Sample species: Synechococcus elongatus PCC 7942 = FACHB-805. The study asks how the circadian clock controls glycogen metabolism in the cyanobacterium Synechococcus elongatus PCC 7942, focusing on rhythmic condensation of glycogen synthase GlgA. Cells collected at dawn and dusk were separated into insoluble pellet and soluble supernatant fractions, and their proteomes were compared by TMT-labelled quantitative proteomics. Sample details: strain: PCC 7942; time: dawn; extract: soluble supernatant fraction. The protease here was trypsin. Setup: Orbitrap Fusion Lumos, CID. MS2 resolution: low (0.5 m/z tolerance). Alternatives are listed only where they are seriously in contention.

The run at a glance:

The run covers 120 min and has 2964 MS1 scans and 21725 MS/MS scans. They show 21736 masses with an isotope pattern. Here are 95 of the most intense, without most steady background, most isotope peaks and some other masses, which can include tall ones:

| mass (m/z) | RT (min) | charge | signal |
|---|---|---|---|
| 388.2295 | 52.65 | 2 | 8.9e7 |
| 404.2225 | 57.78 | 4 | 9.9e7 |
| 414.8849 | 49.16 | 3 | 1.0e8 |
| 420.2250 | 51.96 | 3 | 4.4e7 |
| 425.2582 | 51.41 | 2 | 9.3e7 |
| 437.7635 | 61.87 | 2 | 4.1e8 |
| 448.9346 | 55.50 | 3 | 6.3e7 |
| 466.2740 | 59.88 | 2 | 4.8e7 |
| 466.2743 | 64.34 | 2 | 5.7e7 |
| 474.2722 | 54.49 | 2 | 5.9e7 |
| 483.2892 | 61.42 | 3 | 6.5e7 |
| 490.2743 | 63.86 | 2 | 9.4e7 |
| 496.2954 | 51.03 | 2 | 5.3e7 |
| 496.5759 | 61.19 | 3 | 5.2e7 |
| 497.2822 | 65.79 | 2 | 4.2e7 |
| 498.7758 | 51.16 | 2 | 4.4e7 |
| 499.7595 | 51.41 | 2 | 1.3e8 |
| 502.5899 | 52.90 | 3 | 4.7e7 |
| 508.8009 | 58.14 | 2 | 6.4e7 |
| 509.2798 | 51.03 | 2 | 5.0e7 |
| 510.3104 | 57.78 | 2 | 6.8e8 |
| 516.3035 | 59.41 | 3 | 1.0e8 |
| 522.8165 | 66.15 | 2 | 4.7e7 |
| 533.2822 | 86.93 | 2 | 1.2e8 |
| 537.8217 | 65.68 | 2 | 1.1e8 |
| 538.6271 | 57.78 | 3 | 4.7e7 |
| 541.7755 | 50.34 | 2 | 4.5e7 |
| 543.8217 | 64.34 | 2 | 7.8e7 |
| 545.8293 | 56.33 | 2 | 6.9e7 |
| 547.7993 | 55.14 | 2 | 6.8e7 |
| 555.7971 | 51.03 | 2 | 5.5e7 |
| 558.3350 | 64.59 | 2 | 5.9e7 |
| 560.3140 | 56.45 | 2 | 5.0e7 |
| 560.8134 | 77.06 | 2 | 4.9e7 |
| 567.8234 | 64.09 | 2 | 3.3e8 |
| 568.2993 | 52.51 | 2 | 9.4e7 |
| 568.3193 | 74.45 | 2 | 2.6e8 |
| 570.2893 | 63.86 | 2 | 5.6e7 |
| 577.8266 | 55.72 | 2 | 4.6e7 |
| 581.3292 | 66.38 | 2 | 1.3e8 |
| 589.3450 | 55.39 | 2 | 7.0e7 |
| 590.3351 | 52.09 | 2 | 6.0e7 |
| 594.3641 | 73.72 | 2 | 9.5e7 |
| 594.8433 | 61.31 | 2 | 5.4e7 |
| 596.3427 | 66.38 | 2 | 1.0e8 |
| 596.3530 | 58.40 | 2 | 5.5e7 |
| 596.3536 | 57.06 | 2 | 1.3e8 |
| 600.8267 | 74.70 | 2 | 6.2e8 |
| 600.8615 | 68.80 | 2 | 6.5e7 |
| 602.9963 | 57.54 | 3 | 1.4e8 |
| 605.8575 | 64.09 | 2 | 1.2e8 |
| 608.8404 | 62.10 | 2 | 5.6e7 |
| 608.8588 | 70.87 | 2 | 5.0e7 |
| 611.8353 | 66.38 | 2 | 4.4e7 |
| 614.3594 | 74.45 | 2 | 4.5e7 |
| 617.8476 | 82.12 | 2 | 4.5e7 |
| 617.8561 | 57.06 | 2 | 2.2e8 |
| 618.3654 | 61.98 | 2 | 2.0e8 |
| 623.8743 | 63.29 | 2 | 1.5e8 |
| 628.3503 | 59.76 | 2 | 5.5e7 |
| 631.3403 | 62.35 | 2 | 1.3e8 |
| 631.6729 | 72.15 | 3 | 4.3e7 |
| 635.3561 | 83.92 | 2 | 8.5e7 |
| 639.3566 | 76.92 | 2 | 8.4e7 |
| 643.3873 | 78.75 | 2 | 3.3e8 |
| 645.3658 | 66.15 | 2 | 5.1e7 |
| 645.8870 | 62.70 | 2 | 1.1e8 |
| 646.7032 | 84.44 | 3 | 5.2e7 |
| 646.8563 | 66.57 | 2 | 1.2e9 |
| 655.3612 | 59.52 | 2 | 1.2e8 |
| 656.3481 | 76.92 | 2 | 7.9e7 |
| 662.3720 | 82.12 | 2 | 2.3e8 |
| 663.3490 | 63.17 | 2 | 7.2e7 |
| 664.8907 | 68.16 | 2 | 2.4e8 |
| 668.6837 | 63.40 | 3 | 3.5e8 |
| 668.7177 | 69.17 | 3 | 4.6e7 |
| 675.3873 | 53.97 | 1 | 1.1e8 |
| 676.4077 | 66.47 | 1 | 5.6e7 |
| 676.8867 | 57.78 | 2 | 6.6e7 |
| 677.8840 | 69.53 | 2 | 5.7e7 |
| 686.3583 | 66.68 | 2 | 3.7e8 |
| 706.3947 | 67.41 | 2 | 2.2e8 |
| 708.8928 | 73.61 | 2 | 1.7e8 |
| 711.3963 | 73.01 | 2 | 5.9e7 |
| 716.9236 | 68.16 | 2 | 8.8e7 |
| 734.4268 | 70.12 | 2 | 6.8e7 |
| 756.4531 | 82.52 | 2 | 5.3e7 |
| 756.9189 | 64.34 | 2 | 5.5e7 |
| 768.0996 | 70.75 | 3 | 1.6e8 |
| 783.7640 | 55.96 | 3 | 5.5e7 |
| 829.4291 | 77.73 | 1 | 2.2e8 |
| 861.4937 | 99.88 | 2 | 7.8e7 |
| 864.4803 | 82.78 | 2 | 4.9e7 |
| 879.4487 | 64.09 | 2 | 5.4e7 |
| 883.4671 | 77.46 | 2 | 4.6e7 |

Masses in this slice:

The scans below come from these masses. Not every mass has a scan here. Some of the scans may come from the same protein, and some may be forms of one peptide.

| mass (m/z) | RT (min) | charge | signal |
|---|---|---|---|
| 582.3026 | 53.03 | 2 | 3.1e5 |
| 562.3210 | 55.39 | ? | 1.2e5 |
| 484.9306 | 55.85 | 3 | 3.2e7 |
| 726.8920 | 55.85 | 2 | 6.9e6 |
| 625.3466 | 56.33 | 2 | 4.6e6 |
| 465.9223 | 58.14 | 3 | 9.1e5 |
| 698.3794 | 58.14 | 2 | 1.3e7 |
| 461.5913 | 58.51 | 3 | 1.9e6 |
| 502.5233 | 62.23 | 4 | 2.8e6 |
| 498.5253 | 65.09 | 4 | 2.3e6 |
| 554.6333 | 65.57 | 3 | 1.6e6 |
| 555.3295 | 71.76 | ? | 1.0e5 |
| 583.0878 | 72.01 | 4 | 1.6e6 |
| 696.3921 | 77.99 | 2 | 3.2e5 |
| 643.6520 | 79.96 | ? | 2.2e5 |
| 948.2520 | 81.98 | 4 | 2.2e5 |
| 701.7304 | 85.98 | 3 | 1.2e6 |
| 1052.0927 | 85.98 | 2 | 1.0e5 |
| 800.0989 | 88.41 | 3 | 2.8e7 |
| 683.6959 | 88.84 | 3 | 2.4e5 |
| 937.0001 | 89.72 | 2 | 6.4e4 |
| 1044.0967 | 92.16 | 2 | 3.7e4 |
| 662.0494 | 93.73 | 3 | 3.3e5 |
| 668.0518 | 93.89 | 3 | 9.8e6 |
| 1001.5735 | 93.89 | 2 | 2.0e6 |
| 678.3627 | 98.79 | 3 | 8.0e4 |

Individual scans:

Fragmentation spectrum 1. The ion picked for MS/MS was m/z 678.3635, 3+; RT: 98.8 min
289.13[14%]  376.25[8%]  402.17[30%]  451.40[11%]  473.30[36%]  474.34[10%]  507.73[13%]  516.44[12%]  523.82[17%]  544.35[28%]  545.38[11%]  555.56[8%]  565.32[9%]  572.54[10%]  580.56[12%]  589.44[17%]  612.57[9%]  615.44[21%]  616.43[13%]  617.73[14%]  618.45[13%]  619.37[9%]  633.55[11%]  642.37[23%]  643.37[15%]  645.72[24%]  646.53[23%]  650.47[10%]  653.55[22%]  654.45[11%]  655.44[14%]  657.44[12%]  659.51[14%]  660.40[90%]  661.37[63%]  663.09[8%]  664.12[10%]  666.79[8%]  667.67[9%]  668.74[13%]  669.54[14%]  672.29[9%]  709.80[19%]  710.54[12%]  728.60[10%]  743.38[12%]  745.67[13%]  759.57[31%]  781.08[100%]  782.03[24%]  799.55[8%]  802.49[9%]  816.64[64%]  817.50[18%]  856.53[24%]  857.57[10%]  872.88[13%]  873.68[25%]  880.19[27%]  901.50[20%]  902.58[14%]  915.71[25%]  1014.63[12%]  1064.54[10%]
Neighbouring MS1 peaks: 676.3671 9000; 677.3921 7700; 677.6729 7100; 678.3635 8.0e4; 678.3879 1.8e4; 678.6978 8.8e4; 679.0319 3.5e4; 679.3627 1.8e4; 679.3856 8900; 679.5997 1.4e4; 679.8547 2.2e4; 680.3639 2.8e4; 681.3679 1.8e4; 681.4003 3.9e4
Best match: [+229.1629]-AMLQEVIEM[+15.9949]AQAAINR
Est. probability: 90%
Matched peaks: b12++ (781.08) | b13++ (816.64) | y4+ (473.30) | y3+ (402.17) | y5+ (544.35) | b6+ (901.50) | y2+ (289.13) | b6+ M+1 (902.58) | b11++ (745.67) | b14++ (872.88) | b7+ (1014.63) | y7+ (743.38) | y4+ M+1 (474.34) | b8++ (572.54) | b5+ (802.49)

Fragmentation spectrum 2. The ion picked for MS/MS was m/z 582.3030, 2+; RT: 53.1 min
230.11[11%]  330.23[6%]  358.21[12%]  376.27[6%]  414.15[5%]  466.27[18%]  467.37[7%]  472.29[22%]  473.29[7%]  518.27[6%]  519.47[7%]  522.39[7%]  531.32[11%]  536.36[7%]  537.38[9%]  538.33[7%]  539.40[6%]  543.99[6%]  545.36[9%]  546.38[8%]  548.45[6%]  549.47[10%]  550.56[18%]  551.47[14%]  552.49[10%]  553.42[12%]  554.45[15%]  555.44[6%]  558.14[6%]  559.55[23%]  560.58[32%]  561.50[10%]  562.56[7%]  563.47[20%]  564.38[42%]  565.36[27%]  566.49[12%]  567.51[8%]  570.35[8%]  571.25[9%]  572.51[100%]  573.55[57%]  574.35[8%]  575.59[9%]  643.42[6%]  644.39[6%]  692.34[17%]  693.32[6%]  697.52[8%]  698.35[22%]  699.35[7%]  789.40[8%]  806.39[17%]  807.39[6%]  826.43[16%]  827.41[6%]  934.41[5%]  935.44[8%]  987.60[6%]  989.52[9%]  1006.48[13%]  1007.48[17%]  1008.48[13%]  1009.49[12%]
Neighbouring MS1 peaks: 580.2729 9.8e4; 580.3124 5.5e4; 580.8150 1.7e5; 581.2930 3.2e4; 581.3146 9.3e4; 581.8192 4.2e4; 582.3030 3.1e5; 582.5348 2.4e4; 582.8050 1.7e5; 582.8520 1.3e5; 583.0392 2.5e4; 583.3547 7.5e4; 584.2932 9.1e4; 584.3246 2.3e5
Best match: [+229.1629]-QNPEQYR
Est. probability: 98%
Matched peaks: b2+ (472.29) | b4+ (698.35) | y3+ (466.27) | y6+ (806.39) | y5+ (692.34) | b5+ (826.43) | b1+ (358.21) | b6+ (989.52) | y6-NH3+ (789.40) | y3+ M+1 (467.37) | b2+ M+1 (473.29) | b4+ M+1 (699.35) | y6+ M+1 (807.39) | b5+ M+1 (827.41) | y5+ M+1 (693.32) | a1+ (330.23)

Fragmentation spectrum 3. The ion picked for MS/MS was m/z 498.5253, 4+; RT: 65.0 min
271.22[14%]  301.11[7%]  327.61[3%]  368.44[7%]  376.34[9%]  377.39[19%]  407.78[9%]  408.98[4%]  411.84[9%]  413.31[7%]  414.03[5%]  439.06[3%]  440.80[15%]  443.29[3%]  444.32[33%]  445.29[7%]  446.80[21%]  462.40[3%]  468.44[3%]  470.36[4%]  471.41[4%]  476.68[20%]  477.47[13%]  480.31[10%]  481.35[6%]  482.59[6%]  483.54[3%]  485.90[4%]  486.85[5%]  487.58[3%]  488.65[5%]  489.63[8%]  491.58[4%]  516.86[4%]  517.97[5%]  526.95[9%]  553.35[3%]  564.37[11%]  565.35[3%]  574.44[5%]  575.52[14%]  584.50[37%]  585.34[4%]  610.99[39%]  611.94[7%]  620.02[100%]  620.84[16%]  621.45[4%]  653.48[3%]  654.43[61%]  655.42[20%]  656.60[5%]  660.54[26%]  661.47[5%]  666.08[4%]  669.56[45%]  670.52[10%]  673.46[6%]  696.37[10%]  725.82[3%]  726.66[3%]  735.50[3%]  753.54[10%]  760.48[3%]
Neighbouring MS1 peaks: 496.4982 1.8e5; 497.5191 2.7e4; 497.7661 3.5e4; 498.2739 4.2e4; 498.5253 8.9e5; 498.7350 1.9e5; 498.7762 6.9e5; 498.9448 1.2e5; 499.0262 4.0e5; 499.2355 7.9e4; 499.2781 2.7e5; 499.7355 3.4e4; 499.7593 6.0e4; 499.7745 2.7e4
Best match: [+229.1629]-DVPLVADVHHN[+0.9840]GMK[+229.1629]
Est. probability: 85%
Matched peaks: y9++ (620.02) | b4+ (654.43) | y10++ (669.56) | y9-H2O++ (610.99) | y8++ (584.50) | b2+ (444.32) | y10-H2O++ (660.54) | y10+++ (446.80) | b4+ M+1 (655.42) | b5++ (377.39) | y8-H2O++ (575.52) | y3+ (564.37) | b5+ (753.54) | y1+ (376.34) | y7++ (526.95) | b2+ M+1 (445.29) | b5-H2O+ (735.50) | y3+ M+1 (565.35)

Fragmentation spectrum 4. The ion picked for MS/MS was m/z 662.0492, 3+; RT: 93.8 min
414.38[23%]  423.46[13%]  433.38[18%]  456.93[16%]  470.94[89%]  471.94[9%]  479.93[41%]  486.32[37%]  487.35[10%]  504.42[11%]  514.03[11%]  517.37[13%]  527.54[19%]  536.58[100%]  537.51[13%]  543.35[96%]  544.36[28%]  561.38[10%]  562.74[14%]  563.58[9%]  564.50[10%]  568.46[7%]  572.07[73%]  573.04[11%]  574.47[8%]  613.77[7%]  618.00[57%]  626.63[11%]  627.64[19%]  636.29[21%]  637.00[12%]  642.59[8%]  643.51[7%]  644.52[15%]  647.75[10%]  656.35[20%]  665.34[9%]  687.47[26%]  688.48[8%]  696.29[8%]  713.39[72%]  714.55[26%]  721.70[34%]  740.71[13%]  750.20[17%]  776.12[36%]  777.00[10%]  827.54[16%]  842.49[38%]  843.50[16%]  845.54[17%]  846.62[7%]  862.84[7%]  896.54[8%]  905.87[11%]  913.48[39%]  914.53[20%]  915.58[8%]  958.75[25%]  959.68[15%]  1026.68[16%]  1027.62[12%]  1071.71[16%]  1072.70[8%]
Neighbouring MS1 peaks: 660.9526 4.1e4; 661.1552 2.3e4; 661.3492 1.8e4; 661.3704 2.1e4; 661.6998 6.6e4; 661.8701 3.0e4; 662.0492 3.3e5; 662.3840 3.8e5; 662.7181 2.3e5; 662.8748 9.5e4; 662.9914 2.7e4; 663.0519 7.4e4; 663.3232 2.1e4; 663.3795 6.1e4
Best match: [+229.1629]-STVGIGTLLAEGIGD[-18.0106]TIR
Est. probability: 45%
Other contenders: [+229.1629]-STVGIGTLLAEGIGDT[-18.0106]IR (40%)
The site of the modification is ambiguous.
Matched peaks (top candidate): b9++ (536.58) | y5+ (543.35) | b10++ (572.07) | y7+ (713.39) | y9+ (913.48) | y8+ (842.49) | y4+ (486.32) | b13++ (721.70) | y5+ M+1 (544.36) | y7+ M+1 (714.55) | b5+ (687.47) | y9+ M+1 (914.53) | b9-H2O++ (527.54) | b7+ (845.54) | b14++ (750.20) | b9+ (1071.71) | y10+ (1026.68) | b7-H2O+ (827.54) | y8+ M+1 (843.50) | b3+ (517.37) | y10+ M+1 (1027.62) | y10++ (514.03) | y4+ M+1 (487.35) | y9-NH3+ or b17-H2O++ (896.54) | b5+ M+1 (688.48) | b4+ (574.47) | b9+ M+1 (1072.70) | b7+ M+1 (846.62)

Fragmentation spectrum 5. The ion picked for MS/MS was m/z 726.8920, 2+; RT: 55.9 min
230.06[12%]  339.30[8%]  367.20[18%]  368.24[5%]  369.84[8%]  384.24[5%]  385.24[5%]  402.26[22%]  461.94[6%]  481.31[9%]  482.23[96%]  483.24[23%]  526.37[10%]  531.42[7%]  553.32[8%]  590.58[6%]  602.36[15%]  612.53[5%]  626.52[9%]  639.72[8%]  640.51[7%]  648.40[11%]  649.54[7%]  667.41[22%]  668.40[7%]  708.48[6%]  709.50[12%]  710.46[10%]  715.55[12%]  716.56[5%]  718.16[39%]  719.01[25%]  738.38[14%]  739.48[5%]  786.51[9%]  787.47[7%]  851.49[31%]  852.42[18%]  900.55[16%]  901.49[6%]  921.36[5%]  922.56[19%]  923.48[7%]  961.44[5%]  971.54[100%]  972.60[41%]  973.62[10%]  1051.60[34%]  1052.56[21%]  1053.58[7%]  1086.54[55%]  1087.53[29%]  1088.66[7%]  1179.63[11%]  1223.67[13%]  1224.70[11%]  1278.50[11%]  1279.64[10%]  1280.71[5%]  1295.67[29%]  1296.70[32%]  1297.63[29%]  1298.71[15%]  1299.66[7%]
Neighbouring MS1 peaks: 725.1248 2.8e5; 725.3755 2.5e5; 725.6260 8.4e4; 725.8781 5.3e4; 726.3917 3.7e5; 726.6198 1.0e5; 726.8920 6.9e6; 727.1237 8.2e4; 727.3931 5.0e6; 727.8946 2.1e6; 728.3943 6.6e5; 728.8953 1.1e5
Best match: [+229.1629]-HDANAIAEQVR
Est. probability: 99%
Matched peaks: y9+ (971.54) | b2+ (482.23) | y10+ (1086.54) | y9+ M+1 (972.60) | parent-H2O++ (718.16) | b8+ (1051.60) | b6+ (851.49) | y10+ M+1 (1087.53) | b2+ M+1 (483.24) | b4+ (667.41) | y3+ (402.26) | b8+ M+1 (1052.56) | b7+ (922.56) | b6+ M+1 (852.42) | b1+ (367.20) | y8+ (900.55) | y5+ (602.36) | b5+ (738.38) | y6+ (715.55) | b9+ (1179.63) | b8++ (526.37) | y7+ (786.51) | b5++ (369.84) | b3+ (553.32) | a1+ (339.30) | b4+ M+1 (668.40) | b7+ M+1 (923.48) | y4+ (531.42) | y8+ M+1 (901.49) | b7++ (461.94) | y3-H2O+ (384.24) | y6+ M+1 (716.56) | b1+ M+1 (368.24) | b5+ M+1 (739.48)

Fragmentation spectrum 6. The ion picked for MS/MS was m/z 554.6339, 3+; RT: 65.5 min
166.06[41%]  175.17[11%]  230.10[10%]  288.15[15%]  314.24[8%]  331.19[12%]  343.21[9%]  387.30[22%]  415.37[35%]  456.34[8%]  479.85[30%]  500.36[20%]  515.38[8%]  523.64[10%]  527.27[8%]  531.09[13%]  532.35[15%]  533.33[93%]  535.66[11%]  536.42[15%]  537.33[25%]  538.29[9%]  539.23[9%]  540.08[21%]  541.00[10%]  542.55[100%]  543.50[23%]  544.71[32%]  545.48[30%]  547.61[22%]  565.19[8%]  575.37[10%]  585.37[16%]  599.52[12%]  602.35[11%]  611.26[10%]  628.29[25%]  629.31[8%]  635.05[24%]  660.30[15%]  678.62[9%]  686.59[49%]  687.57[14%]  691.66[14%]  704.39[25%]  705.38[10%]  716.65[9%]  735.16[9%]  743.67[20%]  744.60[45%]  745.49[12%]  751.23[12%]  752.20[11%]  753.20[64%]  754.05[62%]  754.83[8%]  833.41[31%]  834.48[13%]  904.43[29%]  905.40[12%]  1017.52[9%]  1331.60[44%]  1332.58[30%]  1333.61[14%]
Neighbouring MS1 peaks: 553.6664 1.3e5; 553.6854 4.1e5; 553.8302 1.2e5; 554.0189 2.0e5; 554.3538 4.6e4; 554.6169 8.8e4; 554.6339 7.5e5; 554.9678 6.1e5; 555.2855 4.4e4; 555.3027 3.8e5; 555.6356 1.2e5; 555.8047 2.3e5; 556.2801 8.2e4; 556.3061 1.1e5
Best match: [+229.1629]-ITMEEAIQADRR
Est. probability: 99%
Matched peaks: b11++ (744.60) | b10+ (1331.60) | y2++ (166.06) | y7++ (415.37) | y9++ (544.71) | b5+ (833.41) | b10+ M+1 (1332.58) | y8++ (479.85) | b6+ (904.43) | y5-NH3+ (628.29) | b4+ (704.39) | b7-H2O++ or y4-NH3+ (500.36) | y11++ (660.30) | b5+ M+1 (834.48) | y2+ (331.19) | b6+ M+1 (905.40) | y1+ (175.17) | b4+ M+1 (705.38) | b3+ (575.37) | b7+ (1017.52) | b1+ (343.21) | y5-NH3+ M+1 (629.31) | b8-NH3++ (565.19)

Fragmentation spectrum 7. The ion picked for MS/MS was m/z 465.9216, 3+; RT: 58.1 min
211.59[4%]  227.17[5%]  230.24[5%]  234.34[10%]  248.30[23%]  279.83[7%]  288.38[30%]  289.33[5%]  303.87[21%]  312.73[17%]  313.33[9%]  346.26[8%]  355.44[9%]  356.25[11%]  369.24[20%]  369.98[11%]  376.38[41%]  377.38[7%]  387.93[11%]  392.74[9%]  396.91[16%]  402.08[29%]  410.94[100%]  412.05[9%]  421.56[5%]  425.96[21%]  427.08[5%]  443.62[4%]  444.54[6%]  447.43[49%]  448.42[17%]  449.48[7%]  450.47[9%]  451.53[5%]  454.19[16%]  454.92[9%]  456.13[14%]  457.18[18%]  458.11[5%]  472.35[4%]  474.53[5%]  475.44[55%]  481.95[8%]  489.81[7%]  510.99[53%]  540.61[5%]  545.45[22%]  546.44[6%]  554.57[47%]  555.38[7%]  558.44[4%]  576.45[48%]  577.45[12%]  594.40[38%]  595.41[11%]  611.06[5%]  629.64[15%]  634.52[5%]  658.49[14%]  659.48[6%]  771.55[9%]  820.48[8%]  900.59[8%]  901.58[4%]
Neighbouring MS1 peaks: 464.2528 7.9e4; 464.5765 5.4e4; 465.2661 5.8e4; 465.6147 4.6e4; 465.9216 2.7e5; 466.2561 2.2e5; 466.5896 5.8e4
Best match: [+229.1629]-SYNPEEAK[+229.1629]
Est. probability: 99%
Matched peaks: b5++ (410.94) | b6++ (475.44) | b7++ (510.99) | y2+ (447.43) | y3+ (576.45) | y1+ (376.38) | b3+ (594.40) | y5++ or b5-H2O++ (402.08) | y2+ M+1 (448.42) | y3+ M+1 (577.45) | b3+ M+1 (595.41) | b5+ (820.48) | b4++ (346.26) | y1+ M+1 (377.38) | y7++ (540.61) | y3-H2O+ (558.44)

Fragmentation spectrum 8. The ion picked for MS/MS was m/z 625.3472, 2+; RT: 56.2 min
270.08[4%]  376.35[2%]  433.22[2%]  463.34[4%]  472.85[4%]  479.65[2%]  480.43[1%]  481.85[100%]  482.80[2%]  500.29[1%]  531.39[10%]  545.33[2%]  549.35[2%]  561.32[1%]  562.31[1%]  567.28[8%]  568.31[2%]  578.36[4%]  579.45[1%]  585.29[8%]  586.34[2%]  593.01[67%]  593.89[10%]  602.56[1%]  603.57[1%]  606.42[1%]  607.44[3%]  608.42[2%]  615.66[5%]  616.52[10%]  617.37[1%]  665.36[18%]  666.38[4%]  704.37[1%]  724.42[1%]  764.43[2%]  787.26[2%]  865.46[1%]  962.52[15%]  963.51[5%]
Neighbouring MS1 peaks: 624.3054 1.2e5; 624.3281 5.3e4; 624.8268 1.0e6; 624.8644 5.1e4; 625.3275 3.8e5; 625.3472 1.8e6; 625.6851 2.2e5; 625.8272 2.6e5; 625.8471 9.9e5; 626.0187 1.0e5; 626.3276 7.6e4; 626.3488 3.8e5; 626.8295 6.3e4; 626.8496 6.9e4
Best match: TSVPTVSDSK[+229.1629]
Est. probability: 99%
Matched peaks: y7++ (481.85) | y4+ (665.36) | y7+ (962.52) | y8++ (531.39) | parent-H2O++ (616.52) | b6+ (585.29) | b6-H2O+ (567.28) | y7+ M+1 (963.51) | y4+ M+1 (666.38) | y7-H2O++ (472.85) | y2+ (463.34) | y3+ (578.36) | b3-H2O+ (270.08) | y5+ (764.43) | y1+ (376.35) | b6+ M+1 (586.34) | b6-H2O+ M+1 (568.31) | y3+ M+1 (579.45)

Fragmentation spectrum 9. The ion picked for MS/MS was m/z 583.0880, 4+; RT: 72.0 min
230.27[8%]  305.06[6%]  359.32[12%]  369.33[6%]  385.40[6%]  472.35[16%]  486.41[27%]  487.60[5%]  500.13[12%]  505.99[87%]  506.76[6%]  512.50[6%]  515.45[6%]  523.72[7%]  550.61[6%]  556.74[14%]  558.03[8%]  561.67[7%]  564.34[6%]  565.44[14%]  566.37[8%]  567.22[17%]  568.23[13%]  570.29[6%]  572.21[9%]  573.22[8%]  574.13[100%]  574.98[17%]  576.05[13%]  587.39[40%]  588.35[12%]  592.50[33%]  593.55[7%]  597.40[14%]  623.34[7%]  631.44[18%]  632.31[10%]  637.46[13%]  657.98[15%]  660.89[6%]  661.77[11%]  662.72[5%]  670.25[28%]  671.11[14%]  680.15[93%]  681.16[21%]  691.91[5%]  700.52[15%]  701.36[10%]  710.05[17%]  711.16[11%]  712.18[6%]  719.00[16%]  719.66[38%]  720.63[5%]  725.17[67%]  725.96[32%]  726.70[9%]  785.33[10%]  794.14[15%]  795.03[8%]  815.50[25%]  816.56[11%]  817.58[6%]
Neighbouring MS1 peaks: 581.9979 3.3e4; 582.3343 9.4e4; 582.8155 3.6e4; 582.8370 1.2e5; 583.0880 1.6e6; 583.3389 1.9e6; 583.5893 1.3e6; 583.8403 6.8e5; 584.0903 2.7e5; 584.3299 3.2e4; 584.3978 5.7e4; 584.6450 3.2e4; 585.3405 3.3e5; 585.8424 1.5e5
Best match: [+229.1629]-ELDLDRPDTGK[+229.1629]PLVFR
Est. probability: 99%
Matched peaks: y8++ (574.13) | y10++ (680.15) | y11+++ (505.99) | b3+ (587.39) | b8++ (592.50) | b6++ (486.41) | b5+ or y12++ (815.50) | y5+ (631.44) | b2+ (472.35) | b4+ (700.52) | b1+ (359.32) | b3+ M+1 (588.35) | y5+ M+1 (632.31)

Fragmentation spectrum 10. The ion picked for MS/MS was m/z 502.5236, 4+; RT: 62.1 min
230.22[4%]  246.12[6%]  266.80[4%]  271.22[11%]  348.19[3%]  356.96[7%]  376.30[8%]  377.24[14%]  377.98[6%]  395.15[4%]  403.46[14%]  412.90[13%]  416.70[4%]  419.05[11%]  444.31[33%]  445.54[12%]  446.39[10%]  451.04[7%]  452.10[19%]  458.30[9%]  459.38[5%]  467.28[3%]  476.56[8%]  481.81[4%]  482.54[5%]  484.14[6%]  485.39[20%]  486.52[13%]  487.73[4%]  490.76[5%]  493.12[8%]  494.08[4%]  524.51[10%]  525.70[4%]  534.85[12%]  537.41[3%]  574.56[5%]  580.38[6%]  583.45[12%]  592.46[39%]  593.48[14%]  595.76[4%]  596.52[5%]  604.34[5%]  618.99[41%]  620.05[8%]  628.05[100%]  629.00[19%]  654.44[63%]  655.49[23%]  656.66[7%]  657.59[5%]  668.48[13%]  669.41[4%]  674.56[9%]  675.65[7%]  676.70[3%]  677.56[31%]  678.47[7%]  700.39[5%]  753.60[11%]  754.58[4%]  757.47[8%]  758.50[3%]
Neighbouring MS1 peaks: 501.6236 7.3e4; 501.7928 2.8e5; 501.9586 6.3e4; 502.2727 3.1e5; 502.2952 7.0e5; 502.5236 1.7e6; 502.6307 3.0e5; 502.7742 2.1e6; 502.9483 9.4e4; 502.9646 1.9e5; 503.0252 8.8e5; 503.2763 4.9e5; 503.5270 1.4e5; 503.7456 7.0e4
Relative to scan 3, this peptide measures about 15.99 Da heavier. The peaks in common include that scan's b2+, b4+, b5+ and y1+. Shifted by that mass, divided by the ion's charge: scan 3's y3+ to 580.38, y7++ to 534.85, y8++ to 592.46, y9++ to 628.05, y10++ to 677.56.
Best match: [+229.1629]-DVPLVADVHHN[+0.9840]GM[+15.9949]K[+229.1629]
Est. probability: 95%
Matched peaks: y9++ (628.05) | b4+ (654.44) | y9-H2O++ (618.99) | y8++ (592.46) | b2+ (444.31) | y10++ (677.56) | b4+ M+1 (655.49) | y6++ (485.39) | y10+++ (452.10) | y7++ (534.85) | b5+ (753.60) | y9+++ (419.05) | y1+ (376.30) | y3+ (580.38) | b5+ M+1 (754.58)

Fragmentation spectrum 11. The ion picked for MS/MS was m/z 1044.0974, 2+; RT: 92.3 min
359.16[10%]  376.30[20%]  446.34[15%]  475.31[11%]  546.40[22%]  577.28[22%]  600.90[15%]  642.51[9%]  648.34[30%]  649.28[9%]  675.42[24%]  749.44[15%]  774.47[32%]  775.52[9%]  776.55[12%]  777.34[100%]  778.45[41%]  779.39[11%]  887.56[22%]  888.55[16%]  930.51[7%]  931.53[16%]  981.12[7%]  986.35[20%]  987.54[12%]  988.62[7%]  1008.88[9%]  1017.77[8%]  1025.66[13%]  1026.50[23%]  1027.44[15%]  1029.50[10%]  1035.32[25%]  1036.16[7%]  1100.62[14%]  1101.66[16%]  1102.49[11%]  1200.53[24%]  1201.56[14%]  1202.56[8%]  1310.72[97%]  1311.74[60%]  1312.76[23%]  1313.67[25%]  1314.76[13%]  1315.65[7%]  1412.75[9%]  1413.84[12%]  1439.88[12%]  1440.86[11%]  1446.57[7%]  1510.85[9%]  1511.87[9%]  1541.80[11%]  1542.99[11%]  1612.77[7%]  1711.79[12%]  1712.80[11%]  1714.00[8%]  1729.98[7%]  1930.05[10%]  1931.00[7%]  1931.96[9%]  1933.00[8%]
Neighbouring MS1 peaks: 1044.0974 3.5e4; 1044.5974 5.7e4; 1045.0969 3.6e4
Best match: [+229.1629]-ESMAEPLNVIVEAVK[+229.1629]
Est. probability: 99%
Matched peaks: b5+ (777.34) | y10+ (1310.72) | y10+ M+1 (1311.74) | b5+ M+1 (778.45) | y5+ (774.47) | b4+ (648.34) | parent-H2O++ (1035.32) | b10+ (1313.67) | b9+ (1200.53) | y4+ (675.42) | y3+ (546.40) | b3+ (577.28) | y6+ (887.56) | y1+ (376.30) | y6+ M+1 (888.55) | b8+ (1101.66) | b2+ (446.34) | a5+ (749.44) | y8+ (1100.62) | b9+ M+1 (1201.56) | b10+ M+1 (1314.76) | y11+ (1439.88) | b12+ (1541.80) | y2+ (475.31) | b8+ M+1 (1102.49) | b12+ M+1 (1542.99) | y11+ M+1 (1440.86) | b1+ (359.16) | y12+ (1510.85) | y12+ M+1 (1511.87) | b11+ (1412.75) | b4+ M+1 (649.28) | y5+ M+1 (775.52) | b13+ (1612.77)

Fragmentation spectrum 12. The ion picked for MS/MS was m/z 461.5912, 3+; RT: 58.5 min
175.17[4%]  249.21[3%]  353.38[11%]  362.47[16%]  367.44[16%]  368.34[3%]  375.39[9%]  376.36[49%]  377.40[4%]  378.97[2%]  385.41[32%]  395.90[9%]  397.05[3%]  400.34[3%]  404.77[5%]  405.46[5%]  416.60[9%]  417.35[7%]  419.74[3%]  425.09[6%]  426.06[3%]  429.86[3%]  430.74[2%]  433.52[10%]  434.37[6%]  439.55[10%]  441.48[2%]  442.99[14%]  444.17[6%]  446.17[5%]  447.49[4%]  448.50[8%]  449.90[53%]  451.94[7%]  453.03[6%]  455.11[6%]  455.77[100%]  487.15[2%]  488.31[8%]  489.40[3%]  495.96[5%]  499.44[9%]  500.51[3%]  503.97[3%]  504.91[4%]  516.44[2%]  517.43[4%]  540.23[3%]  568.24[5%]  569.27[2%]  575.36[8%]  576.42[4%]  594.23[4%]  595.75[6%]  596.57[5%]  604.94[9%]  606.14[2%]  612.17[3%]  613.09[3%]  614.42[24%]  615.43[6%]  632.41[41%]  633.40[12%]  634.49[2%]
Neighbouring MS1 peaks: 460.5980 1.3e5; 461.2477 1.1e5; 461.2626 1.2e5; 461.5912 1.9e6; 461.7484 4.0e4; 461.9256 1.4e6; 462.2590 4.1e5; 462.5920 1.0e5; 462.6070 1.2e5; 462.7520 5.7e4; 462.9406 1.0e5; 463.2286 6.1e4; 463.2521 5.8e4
Best match: [+229.1629]-IGVN[+0.9840]HGSLAER
Est. probability: 98%
Matched peaks: parent-H2O+++ (455.77) | b5++ (376.36) | y6+ (632.41) | y7++ (385.41) | b4+ (614.42) | b5-H2O++ (367.44) | y8++ (442.99) | y6+ M+1 (633.40) | b3+ (499.44) | b10++ (604.94) | b6-H2O++ (395.90) | y3+ (375.39) | y4+ (488.31) | y5+ (575.36) | b4+ M+1 (615.43) | y1+ (175.17) | b3+ M+1 (500.51) | y4+ M+1 (489.40) | b2+ (400.34)

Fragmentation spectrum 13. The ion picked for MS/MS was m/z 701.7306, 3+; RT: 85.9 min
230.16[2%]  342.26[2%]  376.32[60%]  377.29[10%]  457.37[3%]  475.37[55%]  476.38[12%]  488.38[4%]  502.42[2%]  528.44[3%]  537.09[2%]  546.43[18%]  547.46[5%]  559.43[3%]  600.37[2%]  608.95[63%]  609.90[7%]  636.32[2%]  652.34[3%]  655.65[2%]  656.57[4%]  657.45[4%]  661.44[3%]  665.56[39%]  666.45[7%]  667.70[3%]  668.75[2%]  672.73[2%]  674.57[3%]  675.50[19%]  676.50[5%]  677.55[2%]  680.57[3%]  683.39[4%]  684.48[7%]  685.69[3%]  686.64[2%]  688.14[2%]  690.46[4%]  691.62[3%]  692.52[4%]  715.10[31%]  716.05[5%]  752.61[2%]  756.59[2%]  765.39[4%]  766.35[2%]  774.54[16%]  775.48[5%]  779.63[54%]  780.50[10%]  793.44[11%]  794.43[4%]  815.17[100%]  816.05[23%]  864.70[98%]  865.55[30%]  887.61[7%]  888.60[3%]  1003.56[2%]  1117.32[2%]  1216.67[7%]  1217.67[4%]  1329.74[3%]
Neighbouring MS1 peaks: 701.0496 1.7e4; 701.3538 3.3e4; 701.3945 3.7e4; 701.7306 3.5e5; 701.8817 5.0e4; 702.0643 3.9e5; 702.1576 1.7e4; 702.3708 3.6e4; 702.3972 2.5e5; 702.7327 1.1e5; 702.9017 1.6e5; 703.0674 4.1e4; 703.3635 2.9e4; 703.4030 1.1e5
Relative to scan 11, the neutral mass is about 15.99 Da heavier. Recurring here: that scan's y1+, y2+, y3+, y4+, y5+ and y6+. Moved by the same mass: scan 11's b5+ to 793.44, b9+ to 1216.67, b10+ to 1329.74.
Best match: [+229.1629]-ESM[+15.9949]AEPLNVIVEAVK[+229.1629]
Est. probability: 99%
Matched peaks: b13++ (815.17) | b14++ (864.70) | b9++ (608.95) | y1+ (376.32) | y2+ (475.37) | b12++ (779.63) | b10++ (665.56) | b11++ (715.10) | y4+ (675.50) | y3+ (546.43) | y5+ (774.54) | y2+ M+1 (476.38) | b5+ (793.44) | y1+ M+1 (377.29) | y6+ (887.61) | b9+ (1216.67) | y4+ M+1 (676.50) | y3+ M+1 (547.46) | a5+ (765.39) | b9+ M+1 (1217.67) | y4-H2O+ (657.45) | b5+ M+1 (794.43) | b10+ (1329.74) | y6+ M+1 (888.60) | b8++ (559.43) | y2-H2O+ (457.37) | y3-H2O+ (528.44) | b7+ (1003.56)

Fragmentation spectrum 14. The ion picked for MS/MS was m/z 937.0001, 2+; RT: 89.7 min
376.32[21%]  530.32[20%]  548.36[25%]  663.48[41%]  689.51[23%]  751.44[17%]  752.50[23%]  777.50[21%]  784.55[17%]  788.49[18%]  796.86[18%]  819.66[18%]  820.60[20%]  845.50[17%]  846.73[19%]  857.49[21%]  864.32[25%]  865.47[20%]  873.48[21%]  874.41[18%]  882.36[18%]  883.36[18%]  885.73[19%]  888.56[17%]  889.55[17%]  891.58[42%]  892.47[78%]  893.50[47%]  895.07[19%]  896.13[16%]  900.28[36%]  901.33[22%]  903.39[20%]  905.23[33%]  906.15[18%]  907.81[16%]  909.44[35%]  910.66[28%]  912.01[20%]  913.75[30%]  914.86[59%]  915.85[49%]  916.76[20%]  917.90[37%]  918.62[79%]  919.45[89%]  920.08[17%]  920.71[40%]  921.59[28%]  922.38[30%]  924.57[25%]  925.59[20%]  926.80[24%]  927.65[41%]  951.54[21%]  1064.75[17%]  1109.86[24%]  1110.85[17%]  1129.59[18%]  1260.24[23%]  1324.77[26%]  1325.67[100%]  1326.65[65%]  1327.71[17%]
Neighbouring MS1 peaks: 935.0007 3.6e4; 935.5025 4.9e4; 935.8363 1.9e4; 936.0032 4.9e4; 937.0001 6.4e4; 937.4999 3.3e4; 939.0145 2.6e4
Best match: unknown

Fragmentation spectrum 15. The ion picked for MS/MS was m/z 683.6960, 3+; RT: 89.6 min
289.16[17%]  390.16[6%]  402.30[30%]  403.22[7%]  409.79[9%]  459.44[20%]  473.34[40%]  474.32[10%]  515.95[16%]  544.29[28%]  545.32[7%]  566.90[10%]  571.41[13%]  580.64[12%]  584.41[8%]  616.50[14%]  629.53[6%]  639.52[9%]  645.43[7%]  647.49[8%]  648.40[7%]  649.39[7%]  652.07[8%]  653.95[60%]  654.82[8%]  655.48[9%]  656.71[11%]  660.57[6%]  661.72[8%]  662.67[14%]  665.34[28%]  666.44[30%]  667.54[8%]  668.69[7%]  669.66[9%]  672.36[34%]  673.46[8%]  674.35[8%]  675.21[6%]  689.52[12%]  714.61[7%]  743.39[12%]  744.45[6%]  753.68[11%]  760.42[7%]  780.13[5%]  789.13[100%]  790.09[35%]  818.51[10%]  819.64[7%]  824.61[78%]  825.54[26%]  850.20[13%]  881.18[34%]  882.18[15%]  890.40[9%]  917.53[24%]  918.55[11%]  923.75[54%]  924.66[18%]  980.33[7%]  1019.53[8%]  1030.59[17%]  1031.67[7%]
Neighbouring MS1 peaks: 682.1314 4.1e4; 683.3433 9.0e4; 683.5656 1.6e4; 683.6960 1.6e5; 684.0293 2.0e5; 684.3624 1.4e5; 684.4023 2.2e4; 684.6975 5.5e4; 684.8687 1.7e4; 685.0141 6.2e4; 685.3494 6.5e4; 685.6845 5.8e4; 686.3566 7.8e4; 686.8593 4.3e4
Compared with scan 1, this peptide measures about 16.00 Da heavier. The peaks in common include that scan's y2+, y3+, y4+, y5+ and y7+. Moved by the same mass, divided by the ion's charge: that scan's b5+ to 818.51, b6+ to 917.53, b7+ to 1030.59, b8++ to 580.64, b11++ to 753.68.
Best match: [+229.1629]-AM[+15.9949]LQEVIEM[+15.9949]AQAAINR
Est. probability: 99%
Matched peaks: b12++ (789.13) | b13++ (824.61) | b9++ (653.95) | y4+ (473.34) | y6+ (672.36) | b14++ (881.18) | y3+ (402.30) | y5+ (544.29) | b6+ (917.53) | b6++ (459.44) | b7+ (1030.59) | y2+ (289.16) | b7++ (515.95) | y11++ (616.50) | b8-H2O++ (571.41) | b8++ (580.64) | b10++ or b4+ (689.52) | y7+ (743.39) | b11++ (753.68) | b6+ M+1 (918.55) | b5+ (818.51) | y10++ (566.90) | y4+ M+1 (474.32) | y8+ (890.40) | y9+ (1019.53) | y6+ M+1 (673.46) | b7+ M+1 (1031.67) | y3+ M+1 (403.22) | y5+ M+1 (545.32) | b5+ M+1 (819.64)

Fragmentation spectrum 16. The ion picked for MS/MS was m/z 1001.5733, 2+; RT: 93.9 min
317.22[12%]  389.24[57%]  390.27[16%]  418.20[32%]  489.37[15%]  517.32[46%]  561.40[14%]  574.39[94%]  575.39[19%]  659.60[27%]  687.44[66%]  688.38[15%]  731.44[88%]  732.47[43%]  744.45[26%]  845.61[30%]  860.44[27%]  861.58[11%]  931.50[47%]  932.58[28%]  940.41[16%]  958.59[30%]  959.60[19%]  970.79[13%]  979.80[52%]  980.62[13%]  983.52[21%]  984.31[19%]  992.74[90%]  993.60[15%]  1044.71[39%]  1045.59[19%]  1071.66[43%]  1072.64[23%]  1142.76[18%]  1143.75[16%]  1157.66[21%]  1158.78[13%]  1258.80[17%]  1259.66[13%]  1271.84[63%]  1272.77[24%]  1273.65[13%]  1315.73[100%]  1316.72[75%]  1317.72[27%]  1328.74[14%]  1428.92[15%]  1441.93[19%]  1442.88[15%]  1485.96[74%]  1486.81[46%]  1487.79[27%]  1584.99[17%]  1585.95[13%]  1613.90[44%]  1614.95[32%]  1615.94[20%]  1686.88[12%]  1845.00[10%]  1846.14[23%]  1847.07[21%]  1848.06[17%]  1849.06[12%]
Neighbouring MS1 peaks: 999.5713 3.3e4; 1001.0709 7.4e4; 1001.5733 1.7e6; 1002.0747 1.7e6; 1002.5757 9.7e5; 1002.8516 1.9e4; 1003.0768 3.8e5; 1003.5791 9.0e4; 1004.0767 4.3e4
Best match: [+229.1629]-STVGIGTLLAEGIGDTIR
Est. probability: 99%
Matched peaks: y13+ (1315.73) | b4+ (574.39) | parent-H2O++ (992.74) | y7+ (731.44) | y13+ M+1 (1316.72) | y15+ (1485.96) | b5+ (687.44) | b11+ (1271.84) | y3+ (389.24) | y9+ (931.50) | b3+ (517.32) | y15+ M+1 (1486.81) | b15+ (1613.90) | b9+ (1071.66) | y7+ M+1 (732.47) | y10+ (1044.71) | b15+ M+1 (1614.95) | b2+ (418.20) | b8+ (958.59) | b7+ (845.61) | y9+ M+1 (932.58) | y8+ (860.44) | b6+ (744.45) | b11+ M+1 (1272.77) | b9+ M+1 (1072.64) | y11+ (1157.66) | b8+ M+1 (959.60) | b13+ (1441.93) | b4+ M+1 (575.39) | y10+ M+1 (1045.59) | b10+ (1142.76) | y16+ (1584.99) | y12+ (1258.80) | b10+ M+1 (1143.75) | b13+ M+1 (1442.88) | b5+ M+1 (688.38) | a3+ (489.37) | y14+ (1428.92) | b12+ (1328.74) | y5+ (561.40) | y11+ M+1 (1158.78) | y16+ M+1 (1585.95) | y12+ M+1 (1259.66) | b1+ (317.22) | y8+ M+1 (861.58)

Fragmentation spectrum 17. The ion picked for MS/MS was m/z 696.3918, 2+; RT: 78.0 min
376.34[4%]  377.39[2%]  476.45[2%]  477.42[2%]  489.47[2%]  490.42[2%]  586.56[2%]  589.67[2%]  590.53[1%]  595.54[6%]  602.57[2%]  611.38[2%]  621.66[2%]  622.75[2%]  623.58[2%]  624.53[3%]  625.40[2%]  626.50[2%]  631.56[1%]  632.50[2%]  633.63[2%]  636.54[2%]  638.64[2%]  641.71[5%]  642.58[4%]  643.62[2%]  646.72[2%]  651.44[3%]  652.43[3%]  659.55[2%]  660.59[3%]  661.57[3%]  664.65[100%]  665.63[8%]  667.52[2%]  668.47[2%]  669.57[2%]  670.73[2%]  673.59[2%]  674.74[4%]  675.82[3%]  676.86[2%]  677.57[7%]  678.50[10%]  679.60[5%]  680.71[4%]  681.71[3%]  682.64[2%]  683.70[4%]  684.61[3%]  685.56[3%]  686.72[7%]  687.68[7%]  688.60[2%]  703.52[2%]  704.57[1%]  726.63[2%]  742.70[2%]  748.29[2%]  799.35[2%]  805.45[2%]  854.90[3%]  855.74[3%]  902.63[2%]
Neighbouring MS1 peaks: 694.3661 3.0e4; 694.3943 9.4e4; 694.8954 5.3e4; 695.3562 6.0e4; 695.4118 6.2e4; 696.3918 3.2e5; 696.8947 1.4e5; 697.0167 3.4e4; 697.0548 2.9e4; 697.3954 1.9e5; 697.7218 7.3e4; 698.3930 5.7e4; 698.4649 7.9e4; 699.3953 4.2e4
Best match: [+229.1629]-M[+15.9949]IAEILEATR
Est. probability: 90%
Matched peaks: -

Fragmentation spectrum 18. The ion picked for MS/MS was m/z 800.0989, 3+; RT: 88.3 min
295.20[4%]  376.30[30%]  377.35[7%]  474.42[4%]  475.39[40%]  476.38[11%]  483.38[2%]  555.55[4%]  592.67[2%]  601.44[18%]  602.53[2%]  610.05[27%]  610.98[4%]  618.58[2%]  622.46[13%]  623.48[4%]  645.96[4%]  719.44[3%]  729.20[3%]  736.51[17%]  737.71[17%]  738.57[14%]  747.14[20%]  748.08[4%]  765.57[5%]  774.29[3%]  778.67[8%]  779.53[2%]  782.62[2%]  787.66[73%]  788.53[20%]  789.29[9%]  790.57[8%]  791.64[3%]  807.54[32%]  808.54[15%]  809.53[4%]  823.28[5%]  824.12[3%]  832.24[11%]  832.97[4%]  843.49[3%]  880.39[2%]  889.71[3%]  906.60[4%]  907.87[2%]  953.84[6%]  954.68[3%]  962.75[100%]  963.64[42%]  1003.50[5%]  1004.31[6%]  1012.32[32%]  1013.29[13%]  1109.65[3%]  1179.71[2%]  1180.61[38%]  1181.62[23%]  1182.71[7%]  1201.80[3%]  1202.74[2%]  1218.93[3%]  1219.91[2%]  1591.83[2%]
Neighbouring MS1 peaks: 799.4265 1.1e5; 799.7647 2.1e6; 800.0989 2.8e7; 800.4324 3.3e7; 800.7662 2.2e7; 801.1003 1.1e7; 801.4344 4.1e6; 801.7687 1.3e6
Best match: [+229.1629]-LQFFDNDAPNTVANFVK[+229.1629]
Est. probability: 99%
Matched peaks: b15++ (962.75) | b12-H2O++ (787.66) | y2+ (475.39) | b8+ (1180.61) | y5+ (807.54) | b16++ (1012.32) | y1+ (376.30) | y9++ (610.05) | b8+ M+1 (1181.62) | b11++ (747.14) | y4+ (736.51) | y5+ M+1 (808.54) | y3+ (622.46) | y2+ M+1 (476.38) | b13++ (832.24) | y5-NH3+ (790.57) | y1+ M+1 (377.35) | b4+ (765.57) | y6+ (906.60) | y3+ M+1 (623.48) | y5-NH3+ M+1 (791.64) | b7+ (1109.65) | y4-NH3+ (719.44) | b12+ (1591.83)

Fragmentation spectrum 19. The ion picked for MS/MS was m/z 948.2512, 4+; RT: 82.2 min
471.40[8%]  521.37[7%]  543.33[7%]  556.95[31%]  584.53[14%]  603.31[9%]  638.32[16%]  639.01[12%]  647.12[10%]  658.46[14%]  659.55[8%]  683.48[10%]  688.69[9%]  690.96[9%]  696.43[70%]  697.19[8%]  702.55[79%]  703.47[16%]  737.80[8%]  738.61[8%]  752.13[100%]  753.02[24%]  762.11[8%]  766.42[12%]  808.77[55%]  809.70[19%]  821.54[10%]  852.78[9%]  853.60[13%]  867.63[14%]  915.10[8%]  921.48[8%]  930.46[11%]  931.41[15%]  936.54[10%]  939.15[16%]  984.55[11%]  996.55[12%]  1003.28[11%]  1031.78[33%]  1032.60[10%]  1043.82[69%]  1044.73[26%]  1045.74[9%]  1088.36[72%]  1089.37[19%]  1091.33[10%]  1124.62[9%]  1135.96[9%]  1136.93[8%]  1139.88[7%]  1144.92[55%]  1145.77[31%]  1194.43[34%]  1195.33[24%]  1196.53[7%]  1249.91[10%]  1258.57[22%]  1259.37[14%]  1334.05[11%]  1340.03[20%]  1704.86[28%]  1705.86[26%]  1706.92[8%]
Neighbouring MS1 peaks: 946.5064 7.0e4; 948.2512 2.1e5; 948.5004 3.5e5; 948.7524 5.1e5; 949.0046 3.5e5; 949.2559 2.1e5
Best match: [+229.1629]-YQHYYQYQVLIK[+229.1629]PSPEGIQETYLDSLR
Est. probability: 99%
Matched peaks: b8++ (702.55) | y17++ (1088.36) | b12++ (1043.82) | b10++ (808.77) | y18++ (1144.92) | y19++ (1194.43) | y16++ (1031.78) | b6++ (556.95) | y15+ (1704.86) | y15+ M+1 (1705.86) | b7-NH3+ or y20++ (1258.57) | y21++ (1340.03) | b7++ (638.32) | b3+ (658.46) | y7+ (867.63) | y8+ (996.55) | y6+ (766.42) | b18++ (1334.05) | b5+ (984.55) | y22+++ (936.54) | b4+ (821.54) | y5+ (603.31) | b14++ or y18-H2O++ (1135.96) | y9+ (1124.62) | y15++ (852.78) | b3+ M+1 (659.55) | b2+ (521.37)

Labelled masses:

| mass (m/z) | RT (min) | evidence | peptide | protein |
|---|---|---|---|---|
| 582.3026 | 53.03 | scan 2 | [+229.1629]-QNPEQYR | thf1 |
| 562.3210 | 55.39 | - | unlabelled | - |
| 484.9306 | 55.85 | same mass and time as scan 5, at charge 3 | [+229.1629]-HDANAIAEQVR | thf1 |
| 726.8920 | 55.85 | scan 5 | [+229.1629]-HDANAIAEQVR | thf1 |
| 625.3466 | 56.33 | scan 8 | TSVPTVSDSK[+229.1629] | thf1 |
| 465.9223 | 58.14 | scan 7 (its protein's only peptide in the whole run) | [+229.1629]-SYNPEEAK[+229.1629] | Zn-dependent hydrolase (Q31R88) (rests on one peptide) |
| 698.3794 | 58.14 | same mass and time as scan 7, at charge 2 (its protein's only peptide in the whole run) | [+229.1629]-SYNPEEAK[+229.1629] | Zn-dependent hydrolase (Q31R88) (rests on one peptide) |
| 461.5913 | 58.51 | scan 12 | [+229.1629]-IGVN[+0.9840]HGSLAER | ispG |
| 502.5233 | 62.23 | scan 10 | [+229.1629]-DVPLVADVHHN[+0.9840]GM[+15.9949]K[+229.1629] | ispG |
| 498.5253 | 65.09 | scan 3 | [+229.1629]-DVPLVADVHHN[+0.9840]GMK[+229.1629] | ispG |
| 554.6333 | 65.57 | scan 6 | [+229.1629]-ITMEEAIQADRR | thf1 |
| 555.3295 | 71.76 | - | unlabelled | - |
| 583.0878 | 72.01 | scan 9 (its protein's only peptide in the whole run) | [+229.1629]-ELDLDRPDTGK[+229.1629]PLVFR | Ferredoxin like protein (Q31PU1) (rests on one peptide) |
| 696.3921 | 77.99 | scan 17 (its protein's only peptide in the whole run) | [+229.1629]-M[+15.9949]IAEILEATR | sasA (rests on one peptide) |
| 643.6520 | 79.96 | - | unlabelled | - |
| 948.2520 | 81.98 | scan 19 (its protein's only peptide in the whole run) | [+229.1629]-YQHYYQYQVLIK[+229.1629]PSPEGIQETYLDSLR | glyQ (rests on one peptide) |
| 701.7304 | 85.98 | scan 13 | [+229.1629]-ESM[+15.9949]AEPLNVIVEAVK[+229.1629] | mreB |
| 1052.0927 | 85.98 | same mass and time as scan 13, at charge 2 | [+229.1629]-ESM[+15.9949]AEPLNVIVEAVK[+229.1629] | mreB |
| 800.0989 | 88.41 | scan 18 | [+229.1629]-LQFFDNDAPNTVANFVK[+229.1629] | rot |
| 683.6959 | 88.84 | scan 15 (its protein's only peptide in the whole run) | [+229.1629]-AM[+15.9949]LQEVIEM[+15.9949]AQAAINR | nusB (rests on one peptide) |
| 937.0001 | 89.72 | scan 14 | unlabelled | - |
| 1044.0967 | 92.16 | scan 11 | [+229.1629]-ESMAEPLNVIVEAVK[+229.1629] | mreB |
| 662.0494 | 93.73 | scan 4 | [+229.1629]-STVGIGTLLAEGIGD[-18.0106]TIR (site uncertain) | ispG |
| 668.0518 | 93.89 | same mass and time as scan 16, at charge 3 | [+229.1629]-STVGIGTLLAEGIGDTIR | ispG |
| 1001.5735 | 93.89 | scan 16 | [+229.1629]-STVGIGTLLAEGIGDTIR | ispG |
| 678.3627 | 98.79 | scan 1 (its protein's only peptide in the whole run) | [+229.1629]-AMLQEVIEM[+15.9949]AQAAINR | nusB (rests on one peptide) |

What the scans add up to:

- Scans 2, 5, 6 and 8: 4 peptides of Protein Thf1 (thf1, Q31MY4). These scans cover residues 2-11, 86-103 and 205-216 of its 254 residues.
- Scans 3, 4, 10, 12 and 16: 3 peptides of 4-hydroxy-3-methylbut-2-en-1-yl diphosphate synthase (ferredoxin) (ispG, Q31QC4). These scans cover residues 96-109, 172-182 and 262-279 of its 407 residues.